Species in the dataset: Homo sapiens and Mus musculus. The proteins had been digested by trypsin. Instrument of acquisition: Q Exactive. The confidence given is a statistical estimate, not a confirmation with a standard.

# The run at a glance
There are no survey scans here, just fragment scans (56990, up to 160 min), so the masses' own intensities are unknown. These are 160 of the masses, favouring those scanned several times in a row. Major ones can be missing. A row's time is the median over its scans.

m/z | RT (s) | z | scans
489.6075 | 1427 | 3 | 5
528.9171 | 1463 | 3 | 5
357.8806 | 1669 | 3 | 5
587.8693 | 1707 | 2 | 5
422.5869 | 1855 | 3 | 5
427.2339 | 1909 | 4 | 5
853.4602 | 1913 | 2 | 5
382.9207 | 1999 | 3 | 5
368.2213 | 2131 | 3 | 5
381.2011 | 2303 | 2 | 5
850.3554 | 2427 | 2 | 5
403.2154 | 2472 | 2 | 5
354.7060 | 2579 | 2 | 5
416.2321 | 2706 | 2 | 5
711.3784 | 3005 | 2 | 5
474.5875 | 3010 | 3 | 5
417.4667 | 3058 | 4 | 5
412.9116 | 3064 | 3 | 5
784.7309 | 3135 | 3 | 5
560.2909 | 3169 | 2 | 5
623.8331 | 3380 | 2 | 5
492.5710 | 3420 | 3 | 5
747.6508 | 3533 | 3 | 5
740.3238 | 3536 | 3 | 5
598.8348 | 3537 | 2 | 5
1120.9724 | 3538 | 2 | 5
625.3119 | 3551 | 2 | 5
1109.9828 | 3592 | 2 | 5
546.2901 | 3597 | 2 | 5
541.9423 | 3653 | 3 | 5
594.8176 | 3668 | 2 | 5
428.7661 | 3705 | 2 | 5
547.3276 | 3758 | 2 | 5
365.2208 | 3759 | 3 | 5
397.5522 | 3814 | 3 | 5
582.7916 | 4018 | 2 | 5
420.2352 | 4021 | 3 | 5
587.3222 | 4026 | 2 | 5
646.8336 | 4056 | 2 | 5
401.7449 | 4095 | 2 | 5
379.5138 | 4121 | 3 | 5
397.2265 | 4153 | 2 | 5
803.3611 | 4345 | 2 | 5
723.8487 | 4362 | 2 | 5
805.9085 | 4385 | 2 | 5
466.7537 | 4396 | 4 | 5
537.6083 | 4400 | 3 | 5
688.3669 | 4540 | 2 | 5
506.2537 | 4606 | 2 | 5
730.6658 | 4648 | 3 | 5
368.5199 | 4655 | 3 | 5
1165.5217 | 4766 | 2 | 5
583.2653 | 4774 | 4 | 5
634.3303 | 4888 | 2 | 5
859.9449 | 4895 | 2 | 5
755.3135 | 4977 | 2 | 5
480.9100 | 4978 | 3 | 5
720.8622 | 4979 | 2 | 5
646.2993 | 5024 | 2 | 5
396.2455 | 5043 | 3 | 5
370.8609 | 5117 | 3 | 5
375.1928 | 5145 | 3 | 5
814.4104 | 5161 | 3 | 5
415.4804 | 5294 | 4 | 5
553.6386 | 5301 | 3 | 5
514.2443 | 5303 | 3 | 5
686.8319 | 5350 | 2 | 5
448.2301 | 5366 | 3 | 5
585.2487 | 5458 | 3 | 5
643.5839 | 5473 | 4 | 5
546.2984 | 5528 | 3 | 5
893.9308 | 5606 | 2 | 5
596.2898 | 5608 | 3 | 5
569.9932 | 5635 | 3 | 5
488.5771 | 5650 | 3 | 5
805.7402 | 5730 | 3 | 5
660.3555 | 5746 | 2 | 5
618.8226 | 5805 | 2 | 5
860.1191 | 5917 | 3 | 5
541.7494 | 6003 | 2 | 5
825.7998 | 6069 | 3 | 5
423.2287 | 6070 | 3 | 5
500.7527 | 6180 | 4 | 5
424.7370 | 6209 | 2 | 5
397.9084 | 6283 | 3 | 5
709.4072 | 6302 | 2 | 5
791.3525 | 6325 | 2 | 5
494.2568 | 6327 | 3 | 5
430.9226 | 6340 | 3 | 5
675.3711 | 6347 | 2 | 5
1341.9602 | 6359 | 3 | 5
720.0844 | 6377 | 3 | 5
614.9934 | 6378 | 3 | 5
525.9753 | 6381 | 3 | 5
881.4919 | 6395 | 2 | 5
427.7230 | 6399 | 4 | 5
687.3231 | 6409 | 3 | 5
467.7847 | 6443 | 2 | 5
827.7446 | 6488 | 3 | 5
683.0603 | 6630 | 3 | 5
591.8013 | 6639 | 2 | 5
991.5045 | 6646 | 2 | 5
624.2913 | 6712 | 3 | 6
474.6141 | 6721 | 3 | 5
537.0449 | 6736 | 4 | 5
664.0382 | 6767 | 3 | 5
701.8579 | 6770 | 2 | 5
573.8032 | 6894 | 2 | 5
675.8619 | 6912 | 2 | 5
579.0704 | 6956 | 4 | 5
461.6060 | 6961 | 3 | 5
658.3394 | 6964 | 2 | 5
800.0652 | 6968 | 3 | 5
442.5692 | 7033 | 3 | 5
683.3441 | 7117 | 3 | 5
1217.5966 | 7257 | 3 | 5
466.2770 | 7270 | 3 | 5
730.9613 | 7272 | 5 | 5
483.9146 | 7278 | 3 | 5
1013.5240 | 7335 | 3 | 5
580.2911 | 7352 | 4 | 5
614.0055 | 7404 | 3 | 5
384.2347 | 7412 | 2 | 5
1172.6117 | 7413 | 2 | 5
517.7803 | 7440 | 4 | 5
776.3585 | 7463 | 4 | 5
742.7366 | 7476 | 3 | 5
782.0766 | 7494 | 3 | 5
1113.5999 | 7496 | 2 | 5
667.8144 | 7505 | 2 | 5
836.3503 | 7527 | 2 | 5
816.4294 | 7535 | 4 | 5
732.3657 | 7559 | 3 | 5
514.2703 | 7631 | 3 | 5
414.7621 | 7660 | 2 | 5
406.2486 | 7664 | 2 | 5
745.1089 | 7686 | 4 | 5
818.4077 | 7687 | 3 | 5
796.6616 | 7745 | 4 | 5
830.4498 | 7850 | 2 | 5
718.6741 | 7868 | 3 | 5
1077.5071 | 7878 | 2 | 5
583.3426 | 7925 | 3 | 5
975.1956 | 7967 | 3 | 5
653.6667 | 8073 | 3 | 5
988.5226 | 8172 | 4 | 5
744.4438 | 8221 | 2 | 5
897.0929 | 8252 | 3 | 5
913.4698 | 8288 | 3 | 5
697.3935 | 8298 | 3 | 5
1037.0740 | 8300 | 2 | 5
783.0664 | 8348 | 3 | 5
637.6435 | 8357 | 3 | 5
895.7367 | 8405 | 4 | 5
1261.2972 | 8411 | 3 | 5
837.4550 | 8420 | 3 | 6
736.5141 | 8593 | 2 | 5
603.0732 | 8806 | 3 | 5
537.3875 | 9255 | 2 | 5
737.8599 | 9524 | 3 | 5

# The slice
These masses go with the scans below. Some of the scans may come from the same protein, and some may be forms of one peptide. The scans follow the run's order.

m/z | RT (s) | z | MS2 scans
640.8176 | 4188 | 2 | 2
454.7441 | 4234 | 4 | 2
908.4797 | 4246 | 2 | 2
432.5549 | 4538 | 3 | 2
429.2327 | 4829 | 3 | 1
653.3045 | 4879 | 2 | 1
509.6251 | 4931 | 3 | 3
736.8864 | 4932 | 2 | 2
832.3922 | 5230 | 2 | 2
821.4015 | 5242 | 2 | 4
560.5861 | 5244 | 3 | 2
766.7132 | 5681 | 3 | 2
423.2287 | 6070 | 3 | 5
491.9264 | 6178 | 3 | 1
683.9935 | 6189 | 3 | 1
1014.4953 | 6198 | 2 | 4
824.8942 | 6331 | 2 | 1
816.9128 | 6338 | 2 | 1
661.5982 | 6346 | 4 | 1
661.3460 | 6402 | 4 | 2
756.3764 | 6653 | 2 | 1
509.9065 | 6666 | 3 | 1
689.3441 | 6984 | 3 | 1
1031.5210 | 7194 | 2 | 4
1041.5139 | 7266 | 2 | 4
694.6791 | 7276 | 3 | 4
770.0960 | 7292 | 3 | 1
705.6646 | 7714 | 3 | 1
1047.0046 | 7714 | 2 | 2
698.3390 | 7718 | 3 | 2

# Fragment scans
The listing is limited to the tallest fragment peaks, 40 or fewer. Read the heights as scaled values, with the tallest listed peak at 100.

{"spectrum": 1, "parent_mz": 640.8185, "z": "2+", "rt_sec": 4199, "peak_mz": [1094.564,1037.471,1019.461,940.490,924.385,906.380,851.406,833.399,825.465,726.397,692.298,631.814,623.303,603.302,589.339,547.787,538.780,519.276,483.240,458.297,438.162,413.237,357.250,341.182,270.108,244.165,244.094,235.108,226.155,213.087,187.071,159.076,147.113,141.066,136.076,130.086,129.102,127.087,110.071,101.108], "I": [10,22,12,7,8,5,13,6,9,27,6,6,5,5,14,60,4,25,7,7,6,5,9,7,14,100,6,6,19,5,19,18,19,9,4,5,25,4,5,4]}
Annotation: 101.108: imm(K); 110.071: imm(H); 129.102: y1-H2O; 130.086: y1-NH3; 147.113: y1; 159.076: a2; 187.071: b2; 213.087: internal-PD; 226.155: y2-H2O; 244.094: b3; 244.165: y2; 270.108: internal-GPD; 357.250: y3; 413.237: y7++; 438.162: b5-H2O; 458.297: y4; 483.240: internal-HMTL; 519.276: y9++; 538.780: y10-H2O++; 547.787: y10++; 589.339: y5; 603.302: y11-H2O++; 631.814: precursor-H2O++; 692.298: b7; 726.397: y6; 825.465: y7; 906.380: b9-H2O; 924.385: b9; 940.490: y8; 1019.461: b10-H2O; 1037.471: b10; 1094.564: y10
Rank 1: GEGPDVHMTLPK, 99%

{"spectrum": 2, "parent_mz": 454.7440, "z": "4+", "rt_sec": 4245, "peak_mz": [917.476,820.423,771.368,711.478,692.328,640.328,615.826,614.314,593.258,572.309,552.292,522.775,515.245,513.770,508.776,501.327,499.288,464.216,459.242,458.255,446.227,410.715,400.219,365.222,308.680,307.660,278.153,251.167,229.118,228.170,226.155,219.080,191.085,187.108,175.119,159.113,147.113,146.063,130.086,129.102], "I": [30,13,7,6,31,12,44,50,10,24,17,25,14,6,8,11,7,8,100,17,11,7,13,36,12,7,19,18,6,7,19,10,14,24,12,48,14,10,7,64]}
Annotation: 129.102: y1-H2O; 130.086: y1-NH3; 147.113: y1; 159.113: internal-VS-CO; 187.108: internal-VS; 226.155: internal-PK; 228.170: b2; 229.118: internal-VE; 278.153: y2; 307.660: b6++; 400.219: b4; 410.715: y7++; 459.242: y8++; 464.216: y4; 499.288: b5; 508.776: y9++; 552.292: y10++; 593.258: y5; 614.314: b6; 640.328: internal-PKVEGE; 692.328: y6; 820.423: y7; 917.476: y8
Rank 1: VKGDVDVSVPKVEGEMK, 99%

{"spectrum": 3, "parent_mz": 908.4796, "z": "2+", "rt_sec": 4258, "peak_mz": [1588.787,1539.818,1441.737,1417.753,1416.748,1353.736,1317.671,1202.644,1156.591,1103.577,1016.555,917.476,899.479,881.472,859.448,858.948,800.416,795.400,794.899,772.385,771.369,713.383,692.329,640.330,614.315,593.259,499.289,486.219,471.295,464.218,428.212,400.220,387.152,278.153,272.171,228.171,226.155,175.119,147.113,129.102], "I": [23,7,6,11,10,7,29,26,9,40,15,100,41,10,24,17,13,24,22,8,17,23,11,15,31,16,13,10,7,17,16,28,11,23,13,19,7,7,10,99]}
The same neutral mass as scan 2, at another charge and at about the same time. Recurring here: scan 2's b5, b6, y1, y2, y4, y5, y6 and y8.
Annotation: 129.102: y1-H2O; 147.113: y1; 226.155: internal-PK; 228.171: b2; 278.153: y2; 387.152: internal-GDVD; 400.220: b4; 464.218: y4; 471.295: a5; 499.289: b5; 593.259: y5; 614.315: b6; 640.330: internal-PKVEGE; 692.329: y6; 713.383: b7; 794.899: y15++; 795.400: y15++ isotope; 800.416: b8; 858.948: y16++; 859.448: y16++ isotope; 881.472: b9-H2O; 899.479: b9; 917.476: y8; 1016.555: y9; 1103.577: y10; 1202.644: y11; 1317.671: y12; 1416.748: y13; 1417.753: y13 isotope; 1588.787: y15
Rank 1: VKGDVDVSVPKVEGEMK, 99%

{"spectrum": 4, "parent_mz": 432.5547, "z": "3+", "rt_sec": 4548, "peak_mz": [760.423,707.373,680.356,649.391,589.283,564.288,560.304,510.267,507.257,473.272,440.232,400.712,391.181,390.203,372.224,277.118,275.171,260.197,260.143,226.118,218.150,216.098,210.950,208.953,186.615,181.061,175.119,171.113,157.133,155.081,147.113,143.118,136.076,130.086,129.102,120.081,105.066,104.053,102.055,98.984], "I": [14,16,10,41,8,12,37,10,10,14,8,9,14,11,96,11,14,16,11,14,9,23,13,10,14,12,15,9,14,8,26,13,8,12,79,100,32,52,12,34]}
Annotation: 104.053: imm(M); 120.081: imm(F); 129.102: y1-H2O; 130.086: y1-NH3; 147.113: y1; 155.081: internal-PG; 186.615: y4++; 218.150: y2; 226.118: internal-PGA; 260.143: b2; 275.171: y3; 372.224: y4; 391.181: b3; 473.272: y5; 560.304: y6; 589.283: b5; 707.373: y7
Rank 1: MKMPTFSTPGAK, 99%

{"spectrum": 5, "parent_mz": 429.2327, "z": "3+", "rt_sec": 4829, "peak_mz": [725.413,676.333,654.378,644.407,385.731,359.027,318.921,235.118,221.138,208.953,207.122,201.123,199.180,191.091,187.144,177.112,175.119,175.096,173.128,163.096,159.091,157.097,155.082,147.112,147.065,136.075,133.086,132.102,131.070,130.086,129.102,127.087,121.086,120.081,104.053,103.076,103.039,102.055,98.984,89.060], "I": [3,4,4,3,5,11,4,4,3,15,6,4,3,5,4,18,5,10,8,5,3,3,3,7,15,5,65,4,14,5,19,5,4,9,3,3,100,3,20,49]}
Annotation: 104.053: imm(M); 127.087: a2; 129.102: y1-H2O; 130.086: y1-NH3; 147.112: y1; 155.082: b2; 676.333: y6
Rank 1: GPDVKLPDMSVK, 90%

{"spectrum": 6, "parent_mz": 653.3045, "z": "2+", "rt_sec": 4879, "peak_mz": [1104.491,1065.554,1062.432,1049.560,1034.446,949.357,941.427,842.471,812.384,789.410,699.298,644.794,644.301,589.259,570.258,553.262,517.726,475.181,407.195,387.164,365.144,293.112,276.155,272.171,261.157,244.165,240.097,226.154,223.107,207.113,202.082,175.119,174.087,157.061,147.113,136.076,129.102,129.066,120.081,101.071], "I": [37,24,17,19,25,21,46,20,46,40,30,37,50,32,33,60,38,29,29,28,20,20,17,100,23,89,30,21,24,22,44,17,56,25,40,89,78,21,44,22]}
Annotation: 129.102: y1-H2O; 147.113: y1; 226.154: y2-H2O; 240.097: b3-H2O; 244.165: y2; 553.262: y10++; 644.301: precursor-H2O++; 644.794: precursor-NH3++; 949.357: b9; 1034.446: a10; 1062.432: b10
Rank 1: AEGPEVDVNLPK plus a calcium ion in place of two protons (+37.947 Da), site not determined, 40%

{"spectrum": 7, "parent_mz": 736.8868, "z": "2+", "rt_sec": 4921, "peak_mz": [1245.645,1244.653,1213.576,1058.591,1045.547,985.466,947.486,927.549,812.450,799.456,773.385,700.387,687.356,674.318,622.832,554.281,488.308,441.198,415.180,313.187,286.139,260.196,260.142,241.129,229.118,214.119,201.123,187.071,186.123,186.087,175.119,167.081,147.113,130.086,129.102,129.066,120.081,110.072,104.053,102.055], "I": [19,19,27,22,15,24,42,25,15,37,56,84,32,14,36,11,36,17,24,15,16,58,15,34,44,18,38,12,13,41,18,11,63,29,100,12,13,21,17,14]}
Annotation: 102.055: imm(E); 104.053: imm(M); 129.102: y1-H2O; 130.086: y1-NH3; 147.113: y1; 187.071: internal-EG; 201.123: a2; 229.118: b2; 260.142: internal-MK; 260.196: y2; 286.139: b3; 415.180: b4; 441.198: internal-PDVE; 488.308: y4; 554.281: internal-PDVEI; 622.832: y11++; 674.318: b6; 687.356: y12++; 700.387: y6; 773.385: b7; 799.456: y7; 927.549: y8; 985.466: b9; 1058.591: y9; 1213.576: b11; 1244.653: y11
Rank 1: VEGEMKVPDVEIK, 99%

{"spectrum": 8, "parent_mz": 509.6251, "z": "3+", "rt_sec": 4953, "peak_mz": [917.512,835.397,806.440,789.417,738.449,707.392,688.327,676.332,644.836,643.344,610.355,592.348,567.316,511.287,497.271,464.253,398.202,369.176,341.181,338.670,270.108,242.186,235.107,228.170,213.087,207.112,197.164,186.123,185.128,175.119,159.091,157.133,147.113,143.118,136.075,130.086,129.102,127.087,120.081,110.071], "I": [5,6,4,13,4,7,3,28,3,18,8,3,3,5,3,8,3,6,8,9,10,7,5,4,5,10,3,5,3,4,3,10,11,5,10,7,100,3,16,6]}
Annotation: 129.102: y1-H2O; 130.086: y1-NH3; 147.113: y1; 228.170: y2-H2O; 242.186: b2; 270.108: internal-GPD; 338.670: y6++; 369.176: internal-GPDV; 398.202: internal-KGPD; 464.253: y4; 511.287: b5; 592.348: b6-H2O; 610.355: b6; 643.344: y12++; 676.332: y6; 707.392: y13++; 738.449: b7; 789.417: y7; 917.512: y8
Rank 1: LKGPDVKLPDMSVK, 99%

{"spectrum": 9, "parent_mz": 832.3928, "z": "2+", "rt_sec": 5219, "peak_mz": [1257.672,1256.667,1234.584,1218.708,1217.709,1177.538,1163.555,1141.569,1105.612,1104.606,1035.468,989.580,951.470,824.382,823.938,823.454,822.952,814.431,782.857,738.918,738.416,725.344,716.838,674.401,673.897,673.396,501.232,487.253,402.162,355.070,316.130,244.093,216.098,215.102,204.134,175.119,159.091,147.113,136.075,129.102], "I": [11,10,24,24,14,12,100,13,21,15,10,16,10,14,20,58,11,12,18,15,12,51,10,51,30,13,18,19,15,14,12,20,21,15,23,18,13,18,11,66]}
Annotation: 129.102: y1-H2O; 147.113: y1; 204.134: y2; 215.102: b2; 402.162: internal-DTNA; 487.253: y5; 501.232: b5; 716.838: y14-NH3++; 725.344: y14++; 782.857: y15++; 951.470: y9; 1163.555: y11; 1177.538: b11; 1234.584: y12
Rank 1: VDTNAPDLSLEGPEGK plus a sodium ion in place of a proton (+21.982 Da), site not determined, 90%

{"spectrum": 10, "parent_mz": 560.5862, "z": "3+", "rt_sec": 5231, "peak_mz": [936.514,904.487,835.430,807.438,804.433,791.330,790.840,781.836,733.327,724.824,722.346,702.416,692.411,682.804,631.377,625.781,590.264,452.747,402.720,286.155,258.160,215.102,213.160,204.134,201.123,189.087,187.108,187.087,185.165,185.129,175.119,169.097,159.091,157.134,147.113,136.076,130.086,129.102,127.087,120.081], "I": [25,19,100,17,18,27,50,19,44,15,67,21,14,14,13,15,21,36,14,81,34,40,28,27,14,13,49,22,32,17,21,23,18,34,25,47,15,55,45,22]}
Annotation: 129.102: y1-H2O; 130.086: y1-NH3; 147.113: y1; 187.108: a2; 204.134: y2; 215.102: b2; 590.264: y11++; 625.781: y12++; 682.804: y13++; 733.327: y14++; 781.836: y15-H2O++; 790.840: y15++
Rank 1: VDTNAPDLSLEGPEGK + a calcium ion in place of two protons (+37.947 Da) (site open), 40%

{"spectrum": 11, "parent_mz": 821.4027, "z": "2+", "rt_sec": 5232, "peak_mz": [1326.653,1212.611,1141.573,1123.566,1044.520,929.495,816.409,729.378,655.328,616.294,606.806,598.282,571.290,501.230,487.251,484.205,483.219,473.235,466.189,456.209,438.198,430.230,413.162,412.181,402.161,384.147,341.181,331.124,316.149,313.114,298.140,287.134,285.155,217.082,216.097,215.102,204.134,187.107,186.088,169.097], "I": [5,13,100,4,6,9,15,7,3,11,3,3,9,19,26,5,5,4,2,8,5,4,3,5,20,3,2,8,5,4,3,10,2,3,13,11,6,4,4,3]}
Relative to scan 9, the neutral mass is about 21.98 Da lighter. Recurring here: that scan's b2, b5, y2 and y5. Shifted by that mass: scan 9's y9 to 929.495, y11 to 1141.573, y12 to 1212.611.
Annotation: 169.097: internal-AP; 186.088: internal-NA; 187.107: a2; 204.134: y2; 215.102: b2; 216.097: internal-TN; 217.082: internal-DT; 287.134: internal-TNA; 298.140: b3-H2O; 313.114: internal-DTN-H2O; 316.149: b3; 331.124: internal-DTN; 402.161: internal-DTNA; 412.181: b4-H2O; 413.162: b4-NH3; 430.230: y4; 473.235: a5; 483.219: b5-H2O; 484.205: b5-NH3; 487.251: y5; 501.230: b5; 571.290: y11++; 598.282: b6; 606.806: y12++; 616.294: y6; 655.328: internal-PDLSLE; 729.378: y7; 816.409: y8; 929.495: y9; 1044.520: y10; 1123.566: y11-H2O; 1141.573: y11; 1212.611: y12; 1326.653: y13
Rank 1: VDTNAPDLSLEGPEGK, 99%

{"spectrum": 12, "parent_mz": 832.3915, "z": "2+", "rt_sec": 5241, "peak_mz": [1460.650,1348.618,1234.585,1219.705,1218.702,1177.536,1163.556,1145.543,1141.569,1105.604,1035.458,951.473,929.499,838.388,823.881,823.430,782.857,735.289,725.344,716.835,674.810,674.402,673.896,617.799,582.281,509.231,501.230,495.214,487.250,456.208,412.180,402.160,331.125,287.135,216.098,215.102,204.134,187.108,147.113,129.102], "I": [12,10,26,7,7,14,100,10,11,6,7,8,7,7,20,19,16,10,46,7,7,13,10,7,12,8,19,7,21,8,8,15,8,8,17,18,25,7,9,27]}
The same precursor as scan 9 and at about the same time. A modification may sit on another residue here, which would move the fragments between the two sites. Shared peaks include that scan's b11, y1, y2, y5, y11, y12, y14++ and y15++.
Annotation: 129.102: y1-H2O; 147.113: y1; 187.108: a2; 204.134: y2; 215.102: b2; 216.098: internal-TN; 287.135: internal-TNA; 331.125: internal-DTN; 402.160: internal-DTNA; 412.180: b4-H2O; 487.250: y5; 501.230: b5; 582.281: y11++; 617.799: y12++; 716.835: y14-NH3++; 725.344: y14++; 735.289: b7; 782.857: y15++; 823.881: precursor-NH3++; 929.499: y9; 1145.543: y11-H2O; 1163.556: y11; 1177.536: b11; 1234.585: y12; 1460.650: b14
Rank 1: VDTNAPDLSLEGPEGK with a sodium ion in place of a proton (+21.982 Da) (unlocalised), 90%

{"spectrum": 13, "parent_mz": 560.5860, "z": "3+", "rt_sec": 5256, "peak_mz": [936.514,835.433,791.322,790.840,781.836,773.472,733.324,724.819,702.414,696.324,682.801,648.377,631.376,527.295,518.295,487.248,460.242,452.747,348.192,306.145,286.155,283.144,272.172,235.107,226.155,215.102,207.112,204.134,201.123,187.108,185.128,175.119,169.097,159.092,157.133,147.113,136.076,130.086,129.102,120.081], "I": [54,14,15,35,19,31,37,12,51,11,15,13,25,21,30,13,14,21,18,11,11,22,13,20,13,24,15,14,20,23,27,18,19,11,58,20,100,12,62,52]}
Annotation: 129.102: y1-H2O; 130.086: y1-NH3; 147.113: y1; 187.108: a2; 204.134: y2; 215.102: b2; 487.248: y5; 682.801: y13++; 724.819: y14-NH3++; 733.324: y14++; 781.836: y15-H2O++; 790.840: y15++
Rank 1: VDTNAPDLSLEGPEGK, carrying a calcium ion in place of two protons (+37.947 Da) at an undetermined site, 40%

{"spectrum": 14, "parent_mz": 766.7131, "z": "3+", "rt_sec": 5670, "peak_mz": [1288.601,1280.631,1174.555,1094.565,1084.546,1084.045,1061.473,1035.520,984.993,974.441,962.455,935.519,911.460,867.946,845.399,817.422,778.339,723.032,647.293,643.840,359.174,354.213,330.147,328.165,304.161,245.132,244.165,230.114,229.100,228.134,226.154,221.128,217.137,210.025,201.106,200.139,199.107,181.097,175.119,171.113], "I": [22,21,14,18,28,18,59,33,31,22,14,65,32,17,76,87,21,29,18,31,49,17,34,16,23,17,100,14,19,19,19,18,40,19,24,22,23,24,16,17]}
Annotation: 201.106: a2; 226.154: y2-H2O; 229.100: b2; 244.165: y2; 330.147: b3; 354.213: internal-PGAK; 723.032: y21+++; 817.422: y16++; 867.946: y17++; 911.460: y18++; 984.993: y19++; 1035.520: y20++; 1084.045: y21++; 1084.546: y21++ isotope; 1094.565: y10; 1280.631: y12
Rank 1: MPTFSTPGAKGEGPDVHMTLPK, 90%

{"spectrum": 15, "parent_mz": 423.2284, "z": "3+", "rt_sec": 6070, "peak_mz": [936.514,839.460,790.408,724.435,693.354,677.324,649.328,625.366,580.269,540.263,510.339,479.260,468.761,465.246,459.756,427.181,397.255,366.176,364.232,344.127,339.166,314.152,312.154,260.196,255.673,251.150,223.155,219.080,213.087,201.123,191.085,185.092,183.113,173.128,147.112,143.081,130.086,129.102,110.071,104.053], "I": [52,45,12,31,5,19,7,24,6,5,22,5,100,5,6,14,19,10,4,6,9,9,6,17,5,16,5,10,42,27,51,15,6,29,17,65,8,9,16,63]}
Annotation: 104.053: imm(M); 110.071: imm(H); 129.102: y1-H2O; 130.086: y1-NH3; 147.112: y1; 173.128: a2; 183.113: b2-H2O; 185.092: internal-PD-CO; 191.085: internal-SM-CO; 201.123: b2; 213.087: internal-PD; 219.080: internal-SM; 223.155: internal-LH-CO; 251.150: internal-LH; 255.673: y4++; 260.196: y2; 312.154: internal-PDV; 314.152: b3-H2O; 344.127: internal-MPD; 364.232: internal-LHL; 366.176: internal-DLH; 397.255: y3; 427.181: internal-PDVD; 459.756: y8-H2O++; 465.246: internal-VDLH; 468.761: y8++; 479.260: internal-DLHL; 510.339: y4; 540.263: internal-PDVDL; 625.366: y5; 677.324: internal-PDVDLH; 724.435: y6; 839.460: y7; 936.514: y8
Rank 1: ISMPDVDLHLK, 50%; alternatively ISMPDVDLHIK, 50%

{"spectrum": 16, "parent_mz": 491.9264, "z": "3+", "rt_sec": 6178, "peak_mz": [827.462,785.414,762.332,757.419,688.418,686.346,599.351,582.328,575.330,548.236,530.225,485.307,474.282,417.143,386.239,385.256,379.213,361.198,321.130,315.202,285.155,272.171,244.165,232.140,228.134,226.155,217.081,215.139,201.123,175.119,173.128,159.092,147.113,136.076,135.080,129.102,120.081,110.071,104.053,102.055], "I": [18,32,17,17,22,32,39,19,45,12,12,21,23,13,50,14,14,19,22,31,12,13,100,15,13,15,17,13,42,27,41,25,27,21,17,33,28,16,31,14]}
Annotation: 102.055: imm(E); 104.053: imm(M); 129.102: y1-H2O; 147.113: y1; 173.128: a2; 201.123: b2; 217.081: internal-SE; 226.155: y2-H2O; 228.134: internal-LN; 244.165: y2; 285.155: internal-NVA; 315.202: y3; 386.239: y4; 485.307: y5; 530.225: b5-H2O; 548.236: b5; 582.328: y6-NH3; 599.351: y6; 762.332: b7; 827.462: y8
Rank 1: ISMSEVDLNVAAPK, 99%
Probably mixed in: ITREEGVLTLWR [z=3] - 175.119: y1; 215.139: b2; 361.198: y2; 474.282: y3; 575.330: y4; 686.346: b6; 688.418: y5; 785.414: b7

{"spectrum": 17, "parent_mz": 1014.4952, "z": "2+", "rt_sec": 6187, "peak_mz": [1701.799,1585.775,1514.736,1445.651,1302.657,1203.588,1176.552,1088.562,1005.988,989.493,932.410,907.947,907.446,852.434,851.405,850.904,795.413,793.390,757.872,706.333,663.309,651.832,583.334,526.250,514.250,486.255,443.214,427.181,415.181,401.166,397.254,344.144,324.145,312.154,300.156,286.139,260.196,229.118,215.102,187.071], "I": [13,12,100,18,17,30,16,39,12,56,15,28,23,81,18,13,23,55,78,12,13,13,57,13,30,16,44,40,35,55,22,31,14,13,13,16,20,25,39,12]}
Annotation: 187.071: internal-DA; 215.102: b2; 229.118: internal-DI; 260.196: y2; 300.156: internal-IDA; 312.154: internal-PDV; 324.145: internal-WH; 344.144: internal-DID; 397.254: y3; 415.181: internal-DIDA; 427.181: internal-PDVD; 443.214: b4; 486.255: a5; 514.250: b5; 526.250: internal-PDVDV; 583.334: y4; 651.832: y11++; 663.309: internal-PDVDVH; 757.872: y13++; 793.390: y14++; 795.413: y6; 850.904: y15++; 851.405: y15++ isotope; 852.434: y7; 907.446: y16++; 907.947: y16++ isotope; 989.493: y8; 1005.988: precursor-NH3++; 1088.562: y9; 1176.552: b11; 1203.588: y10; 1302.657: y11; 1445.651: b14; 1514.736: y13; 1585.775: y14
Rank 1: VDIDAPDVDVHGPDWHLK, 99%

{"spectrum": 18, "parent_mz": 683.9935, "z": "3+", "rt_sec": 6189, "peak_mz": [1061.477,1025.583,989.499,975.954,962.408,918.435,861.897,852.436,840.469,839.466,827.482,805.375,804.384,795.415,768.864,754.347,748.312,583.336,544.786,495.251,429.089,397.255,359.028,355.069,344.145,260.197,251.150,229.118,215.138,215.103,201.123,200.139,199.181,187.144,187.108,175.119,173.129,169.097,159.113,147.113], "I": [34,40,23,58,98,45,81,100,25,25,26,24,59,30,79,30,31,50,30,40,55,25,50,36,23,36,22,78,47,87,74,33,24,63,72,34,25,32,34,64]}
Relative to scan 17, the neutral mass is about 21.98 Da heavier. Shared peaks include scan 17's b2, y2, y3, y4, y6, y7 and y8. Shifted by that mass, divided by the ion's charge: that scan's y13++ to 768.864, y14++ to 804.384, y15++ to 861.897, y16++ to 918.435.
Annotation: 147.113: y1; 169.097: internal-AP; 187.108: a2; 201.123: internal-DI-CO; 215.103: b2; 229.118: internal-DI; 251.150: internal-HL; 260.197: y2; 344.145: internal-DID; 397.255: y3; 495.251: y8++; 544.786: y9++; 583.336: y4; 768.864: y13++; 795.415: y6; 804.384: y14++; 852.436: y7; 861.897: y15++; 918.435: y16++; 962.408: b9; 975.954: y17++; 989.499: y8; 1061.477: b10
Rank 1: VDIDAPDVDVHGPDWHLK with a sodium ion in place of a proton (+21.982 Da) (unlocalised), 90%

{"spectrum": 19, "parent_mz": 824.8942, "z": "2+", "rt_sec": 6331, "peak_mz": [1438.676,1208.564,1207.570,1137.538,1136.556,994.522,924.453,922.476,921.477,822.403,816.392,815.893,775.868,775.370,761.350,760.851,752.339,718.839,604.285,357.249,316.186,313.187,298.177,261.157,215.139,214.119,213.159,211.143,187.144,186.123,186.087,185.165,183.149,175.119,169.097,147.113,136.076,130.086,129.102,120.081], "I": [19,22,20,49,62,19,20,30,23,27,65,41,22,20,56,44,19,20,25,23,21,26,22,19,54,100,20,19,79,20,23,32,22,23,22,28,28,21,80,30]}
Annotation: 129.102: y1-H2O; 130.086: y1-NH3; 147.113: y1; 186.123: a2; 214.119: b2; 261.157: y3; 313.187: b3; 604.285: y12++; 775.370: y15++; 775.868: y15++ isotope; 815.893: precursor-H2O++; 816.392: precursor-H2O++ isotope; 1207.570: y12; 1208.564: y12 isotope
Rank 1: VNVEAPDVNLEGLGGK, carrying a calcium ion in place of two protons (+37.947 Da) at an undetermined site, 40%

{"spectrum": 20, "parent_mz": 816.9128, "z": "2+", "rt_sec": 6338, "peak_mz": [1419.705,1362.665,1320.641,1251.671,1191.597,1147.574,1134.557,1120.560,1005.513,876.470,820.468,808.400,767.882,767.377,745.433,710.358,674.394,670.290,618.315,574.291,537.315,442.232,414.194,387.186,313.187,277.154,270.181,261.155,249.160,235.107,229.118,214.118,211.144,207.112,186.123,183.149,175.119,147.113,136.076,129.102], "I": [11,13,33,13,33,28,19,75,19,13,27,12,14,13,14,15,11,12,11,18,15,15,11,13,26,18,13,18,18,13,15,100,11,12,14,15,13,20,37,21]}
Annotation: 129.102: y1-H2O; 147.113: y1; 186.123: a2; 214.118: b2; 229.118: internal-VE; 261.155: y3; 313.187: b3; 442.232: b4; 710.358: y14++; 767.377: y15++; 767.882: y15++ isotope; 808.400: precursor-NH3++; 1120.560: y11; 1191.597: y12; 1320.641: y13; 1419.705: y14
Rank 1: VNVEAPDVNLEGLGGK with a sodium ion in place of a proton (+21.982 Da); the site is not settled, 40%

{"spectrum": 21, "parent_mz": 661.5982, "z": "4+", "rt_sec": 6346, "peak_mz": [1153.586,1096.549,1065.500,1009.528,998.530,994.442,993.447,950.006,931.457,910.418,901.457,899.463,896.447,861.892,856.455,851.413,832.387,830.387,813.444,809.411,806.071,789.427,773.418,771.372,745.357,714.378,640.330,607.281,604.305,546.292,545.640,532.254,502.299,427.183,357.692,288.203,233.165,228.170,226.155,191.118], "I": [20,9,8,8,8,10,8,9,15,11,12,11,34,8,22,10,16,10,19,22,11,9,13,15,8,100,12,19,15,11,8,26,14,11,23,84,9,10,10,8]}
Annotation: 288.203: y2; 357.692: y6++; 427.183: internal-PDVD; 502.299: y4; 714.378: y6; 813.444: y7
Rank 1: MKGNVDISAPKIEGEMQVPDVDIR as its M+2 isotope, 35%; alternatively MKGN(+0.98)VDISAPKIEGEMQVPDVDIR as its M+1 isotope, 20%

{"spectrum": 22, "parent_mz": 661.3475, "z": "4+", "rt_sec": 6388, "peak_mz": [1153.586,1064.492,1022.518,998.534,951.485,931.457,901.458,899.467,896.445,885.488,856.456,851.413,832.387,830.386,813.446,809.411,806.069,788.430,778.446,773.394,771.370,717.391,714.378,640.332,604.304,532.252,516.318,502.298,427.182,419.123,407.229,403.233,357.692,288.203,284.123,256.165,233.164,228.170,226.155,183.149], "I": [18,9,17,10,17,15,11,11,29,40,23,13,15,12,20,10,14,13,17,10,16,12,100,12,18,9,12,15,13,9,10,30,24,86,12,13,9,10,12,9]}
Annotation: 288.203: y2; 357.692: y6++; 403.233: y3; 407.229: y7++; 427.182: internal-PDVD; 502.298: y4; 714.378: y6; 813.446: y7
Rank 1: MKGNVDISAPKIEGEMQVPDVDIR as its M+1 isotope, 30%; alternatively MKGN(+0.98)VDISAPKIEGEMQVPDVDIR, 25%

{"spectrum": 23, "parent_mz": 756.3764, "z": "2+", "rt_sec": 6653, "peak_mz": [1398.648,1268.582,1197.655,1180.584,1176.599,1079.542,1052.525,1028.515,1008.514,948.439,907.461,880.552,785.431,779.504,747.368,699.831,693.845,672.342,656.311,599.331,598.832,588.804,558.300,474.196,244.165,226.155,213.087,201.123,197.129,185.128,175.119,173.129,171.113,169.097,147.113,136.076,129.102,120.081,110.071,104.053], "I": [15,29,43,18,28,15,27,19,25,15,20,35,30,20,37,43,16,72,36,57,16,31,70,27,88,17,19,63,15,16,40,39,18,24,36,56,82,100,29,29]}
Annotation: 104.053: imm(M); 129.102: y1-H2O; 147.113: y1; 173.129: a2; 201.123: b2; 226.155: y2-H2O; 244.165: y2; 656.311: y12++; 699.831: y13++; 747.368: precursor-H2O++; 1052.525: y10; 1180.584: y11; 1268.582: b12; 1398.648: y13
Rank 1: ISMQDVDLSLGSPK and a sodium ion in place of a proton (+21.982 Da), position not fixed by the fragments, 40%

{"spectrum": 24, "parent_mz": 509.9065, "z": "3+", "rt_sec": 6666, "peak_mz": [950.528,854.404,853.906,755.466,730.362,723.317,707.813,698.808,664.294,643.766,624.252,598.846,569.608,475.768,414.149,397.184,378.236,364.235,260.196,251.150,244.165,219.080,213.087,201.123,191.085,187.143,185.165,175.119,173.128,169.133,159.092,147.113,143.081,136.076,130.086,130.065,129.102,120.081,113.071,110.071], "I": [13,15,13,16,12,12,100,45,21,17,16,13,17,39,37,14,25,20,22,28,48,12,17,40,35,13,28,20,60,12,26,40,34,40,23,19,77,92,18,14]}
Annotation: 129.102: y1-H2O; 130.086: y1-NH3; 147.113: y1; 173.128: a2; 201.123: b2; 244.165: y2; 664.294: y12++; 698.808: y13-H2O++; 707.813: y13++
Rank 1: ISMQDVDLSLGSPK with a calcium ion in place of two protons (+37.947 Da) (unlocalised), 40%

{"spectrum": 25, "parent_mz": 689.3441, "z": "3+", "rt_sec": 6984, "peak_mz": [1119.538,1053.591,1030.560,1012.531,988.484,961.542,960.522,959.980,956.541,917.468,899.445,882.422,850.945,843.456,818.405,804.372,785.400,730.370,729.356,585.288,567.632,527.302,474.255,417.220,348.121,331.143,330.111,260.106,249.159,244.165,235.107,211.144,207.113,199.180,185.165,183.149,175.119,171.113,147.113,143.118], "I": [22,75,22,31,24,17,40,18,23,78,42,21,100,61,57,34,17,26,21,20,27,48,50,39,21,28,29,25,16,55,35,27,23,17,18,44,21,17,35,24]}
Annotation: 147.113: y1; 207.113: a2; 235.107: b2; 244.165: y2; 567.632: y16+++; 850.945: y16++; 917.468: y8-H2O; 959.980: y18++
Rank 1: FSMPSLKGEGPEVDVNLPK and a sodium ion in place of a proton (+21.982 Da), position not fixed by the fragments, 40%

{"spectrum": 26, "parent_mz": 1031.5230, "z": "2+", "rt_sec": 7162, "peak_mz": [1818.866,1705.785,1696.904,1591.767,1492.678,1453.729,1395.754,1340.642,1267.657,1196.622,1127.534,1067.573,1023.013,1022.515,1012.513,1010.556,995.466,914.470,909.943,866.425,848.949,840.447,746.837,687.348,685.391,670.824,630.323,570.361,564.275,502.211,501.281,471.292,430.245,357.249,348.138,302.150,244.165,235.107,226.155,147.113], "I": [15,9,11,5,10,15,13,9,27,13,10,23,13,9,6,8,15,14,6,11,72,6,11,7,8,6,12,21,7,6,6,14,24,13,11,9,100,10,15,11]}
Annotation: 147.113: y1; 226.155: y2-H2O; 235.107: b2; 244.165: y2; 302.150: internal-PGF; 348.138: b3-H2O; 357.249: y3; 430.245: internal-PGFK; 471.292: y4; 501.281: internal-PGFKA; 502.211: b5-H2O; 570.361: y5; 630.323: internal-PGFKAE; 685.391: y6; 746.837: b14++; 840.447: y16-NH3++; 848.949: y16++; 866.425: b8; 909.943: b17++; 914.470: y17++; 995.466: b9; 1010.556: y9; 1022.515: precursor-H2O++; 1023.013: precursor-NH3++; 1067.573: y10; 1196.622: y11; 1267.657: y12; 1395.754: y13; 1492.678: b14; 1591.767: b15; 1696.904: y16; 1705.785: b16; 1818.866: b17
Rank 1: FSMPGFKAEGPEVDVNLPK, 99%

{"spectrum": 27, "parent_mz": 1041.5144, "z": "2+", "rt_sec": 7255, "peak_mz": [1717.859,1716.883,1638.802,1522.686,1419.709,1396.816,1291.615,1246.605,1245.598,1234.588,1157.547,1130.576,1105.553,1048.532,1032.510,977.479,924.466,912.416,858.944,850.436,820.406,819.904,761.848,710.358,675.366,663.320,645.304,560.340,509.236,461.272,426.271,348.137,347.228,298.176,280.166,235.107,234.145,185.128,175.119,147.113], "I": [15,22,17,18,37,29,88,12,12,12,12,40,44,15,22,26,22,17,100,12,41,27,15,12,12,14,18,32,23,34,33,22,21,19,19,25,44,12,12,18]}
Annotation: 147.113: y1; 234.145: y2; 235.107: b2; 280.166: internal-PSL-H2O; 298.176: internal-PSL; 347.228: y3; 348.137: b3-H2O; 426.271: internal-PSLK; 461.272: y4; 509.236: b10-NH3++; 560.340: y5; 645.304: b6-H2O; 663.320: b6; 675.366: y6; 710.358: y13++; 761.848: b14++; 850.436: y16-NH3++; 858.944: y16++; 924.466: y17++; 977.479: b9; 1032.510: precursor-H2O++; 1048.532: y9; 1105.553: y10; 1234.588: y11; 1291.615: y12; 1419.709: y13; 1522.686: b14; 1716.883: y16
Rank 1: FSMPSLKGEGPEFDVNLSK, 99%

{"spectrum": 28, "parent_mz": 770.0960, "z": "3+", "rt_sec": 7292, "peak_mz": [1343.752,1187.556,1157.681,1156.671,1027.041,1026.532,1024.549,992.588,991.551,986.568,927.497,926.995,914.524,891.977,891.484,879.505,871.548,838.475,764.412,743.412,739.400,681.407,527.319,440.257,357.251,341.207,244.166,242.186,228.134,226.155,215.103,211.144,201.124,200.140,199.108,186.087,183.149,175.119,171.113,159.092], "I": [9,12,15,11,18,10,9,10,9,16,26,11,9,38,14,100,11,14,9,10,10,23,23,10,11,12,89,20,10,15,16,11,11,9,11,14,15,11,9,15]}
Annotation: 159.092: imm(W); 215.103: b2; 226.155: y2-H2O; 244.166: y2; 357.251: y3; 527.319: b5; 739.400: b7; 764.412: precursor-NH3+++; 838.475: b8; 871.548: y7; 891.484: y16++; 926.995: y17++; 986.568: y8; 1156.671: y10; 1157.681: y10 isotope
Rank 1: VDIKAPDVEGQGLDWSLKIPK, 90%

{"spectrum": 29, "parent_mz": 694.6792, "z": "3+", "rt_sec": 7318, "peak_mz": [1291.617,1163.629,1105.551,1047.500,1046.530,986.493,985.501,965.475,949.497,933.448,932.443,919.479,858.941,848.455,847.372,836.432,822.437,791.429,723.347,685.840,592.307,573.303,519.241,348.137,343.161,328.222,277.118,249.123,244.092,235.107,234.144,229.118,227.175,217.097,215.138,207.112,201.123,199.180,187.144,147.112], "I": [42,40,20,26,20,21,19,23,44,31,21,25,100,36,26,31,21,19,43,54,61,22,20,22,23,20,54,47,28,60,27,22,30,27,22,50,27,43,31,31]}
Same neutral mass as scan 27, in a different charge state. Shared peaks include that scan's b2, y1, y2, y10, y12 and y16++.
Annotation: 147.112: y1; 207.112: a2; 217.097: b2-H2O; 234.144: y2; 235.107: b2; 244.092: internal-GEG; 348.137: b3-H2O; 822.437: y7; 858.941: y16++; 1105.551: y10; 1291.617: y12
Rank 1: FSMPSLKGEGPEFDVNLSK, 90%
Probably mixed in: EFFEIMPNYAK [z=2] - 277.118: b2; 592.307: y5; 723.347: y6; 836.432: y7; 965.475: y8

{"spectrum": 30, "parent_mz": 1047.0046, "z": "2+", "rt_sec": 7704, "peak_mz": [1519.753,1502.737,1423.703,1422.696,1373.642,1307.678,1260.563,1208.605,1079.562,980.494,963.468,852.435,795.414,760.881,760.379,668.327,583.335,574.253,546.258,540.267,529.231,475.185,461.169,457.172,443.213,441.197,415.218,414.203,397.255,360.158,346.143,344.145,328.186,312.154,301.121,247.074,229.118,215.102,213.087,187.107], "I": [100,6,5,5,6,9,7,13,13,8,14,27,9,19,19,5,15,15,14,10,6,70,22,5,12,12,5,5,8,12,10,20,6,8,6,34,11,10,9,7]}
Annotation: 187.107: internal-DV-CO; 213.087: internal-PD; 215.102: internal-DV; 229.118: internal-DI; 247.074: b2; 312.154: internal-DVP; 328.186: internal-IDV; 344.145: internal-DID; 360.158: b3; 397.255: y3; 441.197: internal-PDVE; 443.213: internal-DIDV; 457.172: b4-H2O; 475.185: b4; 540.267: internal-PDVEV; 546.258: a5; 574.253: b5; 583.335: y4; 668.327: internal-PDVEVQ; 760.379: y13++; 760.881: y13++ isotope; 795.414: y6; 852.435: y7; 963.468: y8-NH3; 980.494: y8; 1079.562: y9; 1208.605: y10; 1307.678: y11; 1422.696: y12; 1423.703: y12 isotope; 1502.737: y13-NH3; 1519.753: y13
Rank 1: MDIDVPDVEVQGPDWHLK, 99%

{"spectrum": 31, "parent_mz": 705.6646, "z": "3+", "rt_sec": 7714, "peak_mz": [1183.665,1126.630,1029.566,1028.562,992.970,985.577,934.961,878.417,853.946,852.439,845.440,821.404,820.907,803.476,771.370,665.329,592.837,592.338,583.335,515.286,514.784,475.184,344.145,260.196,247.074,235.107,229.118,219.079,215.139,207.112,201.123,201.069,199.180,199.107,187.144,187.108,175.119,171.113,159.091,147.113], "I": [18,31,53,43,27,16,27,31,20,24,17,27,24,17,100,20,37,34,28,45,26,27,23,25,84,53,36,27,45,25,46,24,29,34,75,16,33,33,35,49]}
Compared with scan 30, this peptide measures about 21.98 Da heavier. Recurring here: scan 30's b2, b4, y4 and y7. Shifted by that mass, divided by the ion's charge: scan 30's y13++ to 771.370.
Annotation: 147.113: y1; 159.091: imm(W); 219.079: a2; 247.074: b2; 260.196: y2; 344.145: internal-DID; 475.184: b4; 583.335: y4; 665.329: y11++; 771.370: y13++; 820.907: y14++; 821.404: y14++ isotope; 852.439: y7; 878.417: y15++; 934.961: y16++
Rank 1: MDIDVPDVEVQGPDWHLK, carrying a sodium ion in place of a proton (+21.982 Da) at an undetermined site, 90%

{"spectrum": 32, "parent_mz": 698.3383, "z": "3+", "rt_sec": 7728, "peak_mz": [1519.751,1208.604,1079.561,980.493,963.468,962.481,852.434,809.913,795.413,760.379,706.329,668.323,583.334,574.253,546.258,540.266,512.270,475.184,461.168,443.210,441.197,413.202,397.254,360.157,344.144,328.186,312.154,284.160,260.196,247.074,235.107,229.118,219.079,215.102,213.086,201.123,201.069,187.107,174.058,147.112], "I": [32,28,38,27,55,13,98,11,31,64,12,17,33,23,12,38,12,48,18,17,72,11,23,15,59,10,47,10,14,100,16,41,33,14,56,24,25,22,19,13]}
The same neutral mass as scan 30, at another charge and at about the same time. The peaks in common include that scan's y4, y6, y7, y8, y9, y10, y13 and y13++.
Annotation: 147.112: y1; 187.107: internal-DV-CO; 201.123: internal-DI-CO; 213.086: internal-PD; 215.102: internal-DV; 219.079: a2; 229.118: internal-DI; 247.074: b2; 260.196: y2; 312.154: internal-DVP; 328.186: internal-IDV; 344.144: internal-DID; 360.157: b3; 397.254: y3; 441.197: internal-PDVE; 443.210: internal-DIDV; 475.184: b4; 540.266: internal-PDVEV; 546.258: a5; 574.253: b5; 583.334: y4; 668.323: internal-PDVEVQ; 760.379: y13++; 795.413: y6; 809.913: y14++; 852.434: y7; 962.481: y8-H2O; 963.468: y8-NH3; 980.493: y8; 1079.561: y9; 1208.604: y10; 1519.751: y13
Rank 1: MDIDVPDVEVQGPDWHLK, 99%

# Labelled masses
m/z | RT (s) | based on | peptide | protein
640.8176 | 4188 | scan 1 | GEGPDVHMTLPK | AHNAK
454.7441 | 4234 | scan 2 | VKGDVDVSVPKVEGEMK | AHNAK
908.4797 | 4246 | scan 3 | VKGDVDVSVPKVEGEMK | AHNAK
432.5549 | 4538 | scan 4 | MKMPTFSTPGAK | AHNAK
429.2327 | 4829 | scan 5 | GPDVKLPDMSVK | AHNAK
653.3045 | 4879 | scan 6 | AEGPEVDVNLPK and a calcium ion in place of two protons (+37.947 Da), position not fixed by the fragments (only a guess) | AHNAK, if the peptide is right
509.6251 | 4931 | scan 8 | LKGPDVKLPDMSVK | AHNAK
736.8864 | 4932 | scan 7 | VEGEMKVPDVEIK | AHNAK
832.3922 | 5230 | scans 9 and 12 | VDTNAPDLSLEGPEGK and a sodium ion in place of a proton (+21.982 Da), position not fixed by the fragments | AHNAK
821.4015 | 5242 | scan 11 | VDTNAPDLSLEGPEGK | AHNAK
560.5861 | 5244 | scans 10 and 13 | VDTNAPDLSLEGPEGK with a calcium ion in place of two protons (+37.947 Da) (unlocalised) (only a guess) | AHNAK, if the peptide is right
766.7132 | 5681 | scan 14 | MPTFSTPGAKGEGPDVHMTLPK | AHNAK
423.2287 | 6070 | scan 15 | ISMPDVDLHLK (I or L uncertain) | AHNAK
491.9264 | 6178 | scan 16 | ISMSEVDLNVAAPK | AHNAK
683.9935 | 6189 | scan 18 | VDIDAPDVDVHGPDWHLK + a sodium ion in place of a proton (+21.982 Da) (site open) | AHNAK
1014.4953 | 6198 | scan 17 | VDIDAPDVDVHGPDWHLK | AHNAK
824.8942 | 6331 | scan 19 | VNVEAPDVNLEGLGGK with a calcium ion in place of two protons (+37.947 Da); the site is not settled (only a guess) | AHNAK, if the peptide is right
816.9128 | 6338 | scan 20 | VNVEAPDVNLEGLGGK with a sodium ion in place of a proton (+21.982 Da) (unlocalised) (only a guess) | AHNAK, if the peptide is right
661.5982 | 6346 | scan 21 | MKGNVDISAPKIEGEMQVPDVDIR as its M+2 isotope (only a guess) | AHNAK, if the peptide is right
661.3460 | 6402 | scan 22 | MKGNVDISAPKIEGEMQVPDVDIR as its M+1 isotope (only a guess) | AHNAK, if the peptide is right
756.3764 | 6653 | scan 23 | ISMQDVDLSLGSPK + a sodium ion in place of a proton (+21.982 Da) (site open) (only a guess) | AHNAK, if the peptide is right
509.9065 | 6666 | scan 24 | ISMQDVDLSLGSPK with a calcium ion in place of two protons (+37.947 Da); the site is not settled (only a guess) | AHNAK, if the peptide is right
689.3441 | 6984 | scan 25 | FSMPSLKGEGPEVDVNLPK + a sodium ion in place of a proton (+21.982 Da) (site open) (only a guess) | AHNAK, if the peptide is right
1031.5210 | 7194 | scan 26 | FSMPGFKAEGPEVDVNLPK | AHNAK
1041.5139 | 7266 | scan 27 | FSMPSLKGEGPEFDVNLSK | AHNAK
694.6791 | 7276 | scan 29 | FSMPSLKGEGPEFDVNLSK | AHNAK
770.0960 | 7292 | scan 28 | VDIKAPDVEGQGLDWSLKIPK | AHNAK
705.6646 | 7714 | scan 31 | MDIDVPDVEVQGPDWHLK and a sodium ion in place of a proton (+21.982 Da), position not fixed by the fragments | AHNAK
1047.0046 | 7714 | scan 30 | MDIDVPDVEVQGPDWHLK | AHNAK
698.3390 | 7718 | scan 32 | MDIDVPDVEVQGPDWHLK | AHNAK

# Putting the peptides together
- Scans 1, 2, 3, 4, 5, 7, 8, 9, 11, 12, 14, 15, 16, 17, 18, 26, 27, 28, 29, 30, 31 and 32: 15 peptides of Neuroblast differentiation-associated protein AHNAK (AHNAK, Q09666). These scans cover residues 569-582, 631-654, 680-693, 731-748, 818-828, 859-876, 885-903, 1006-1024, 1034-1049, 1108-1128 and 1209-1232 of its 5890 residues. Scans 6, 10, 13, 19, 20, 21, 22, 23, 24 and 25 may belong here too.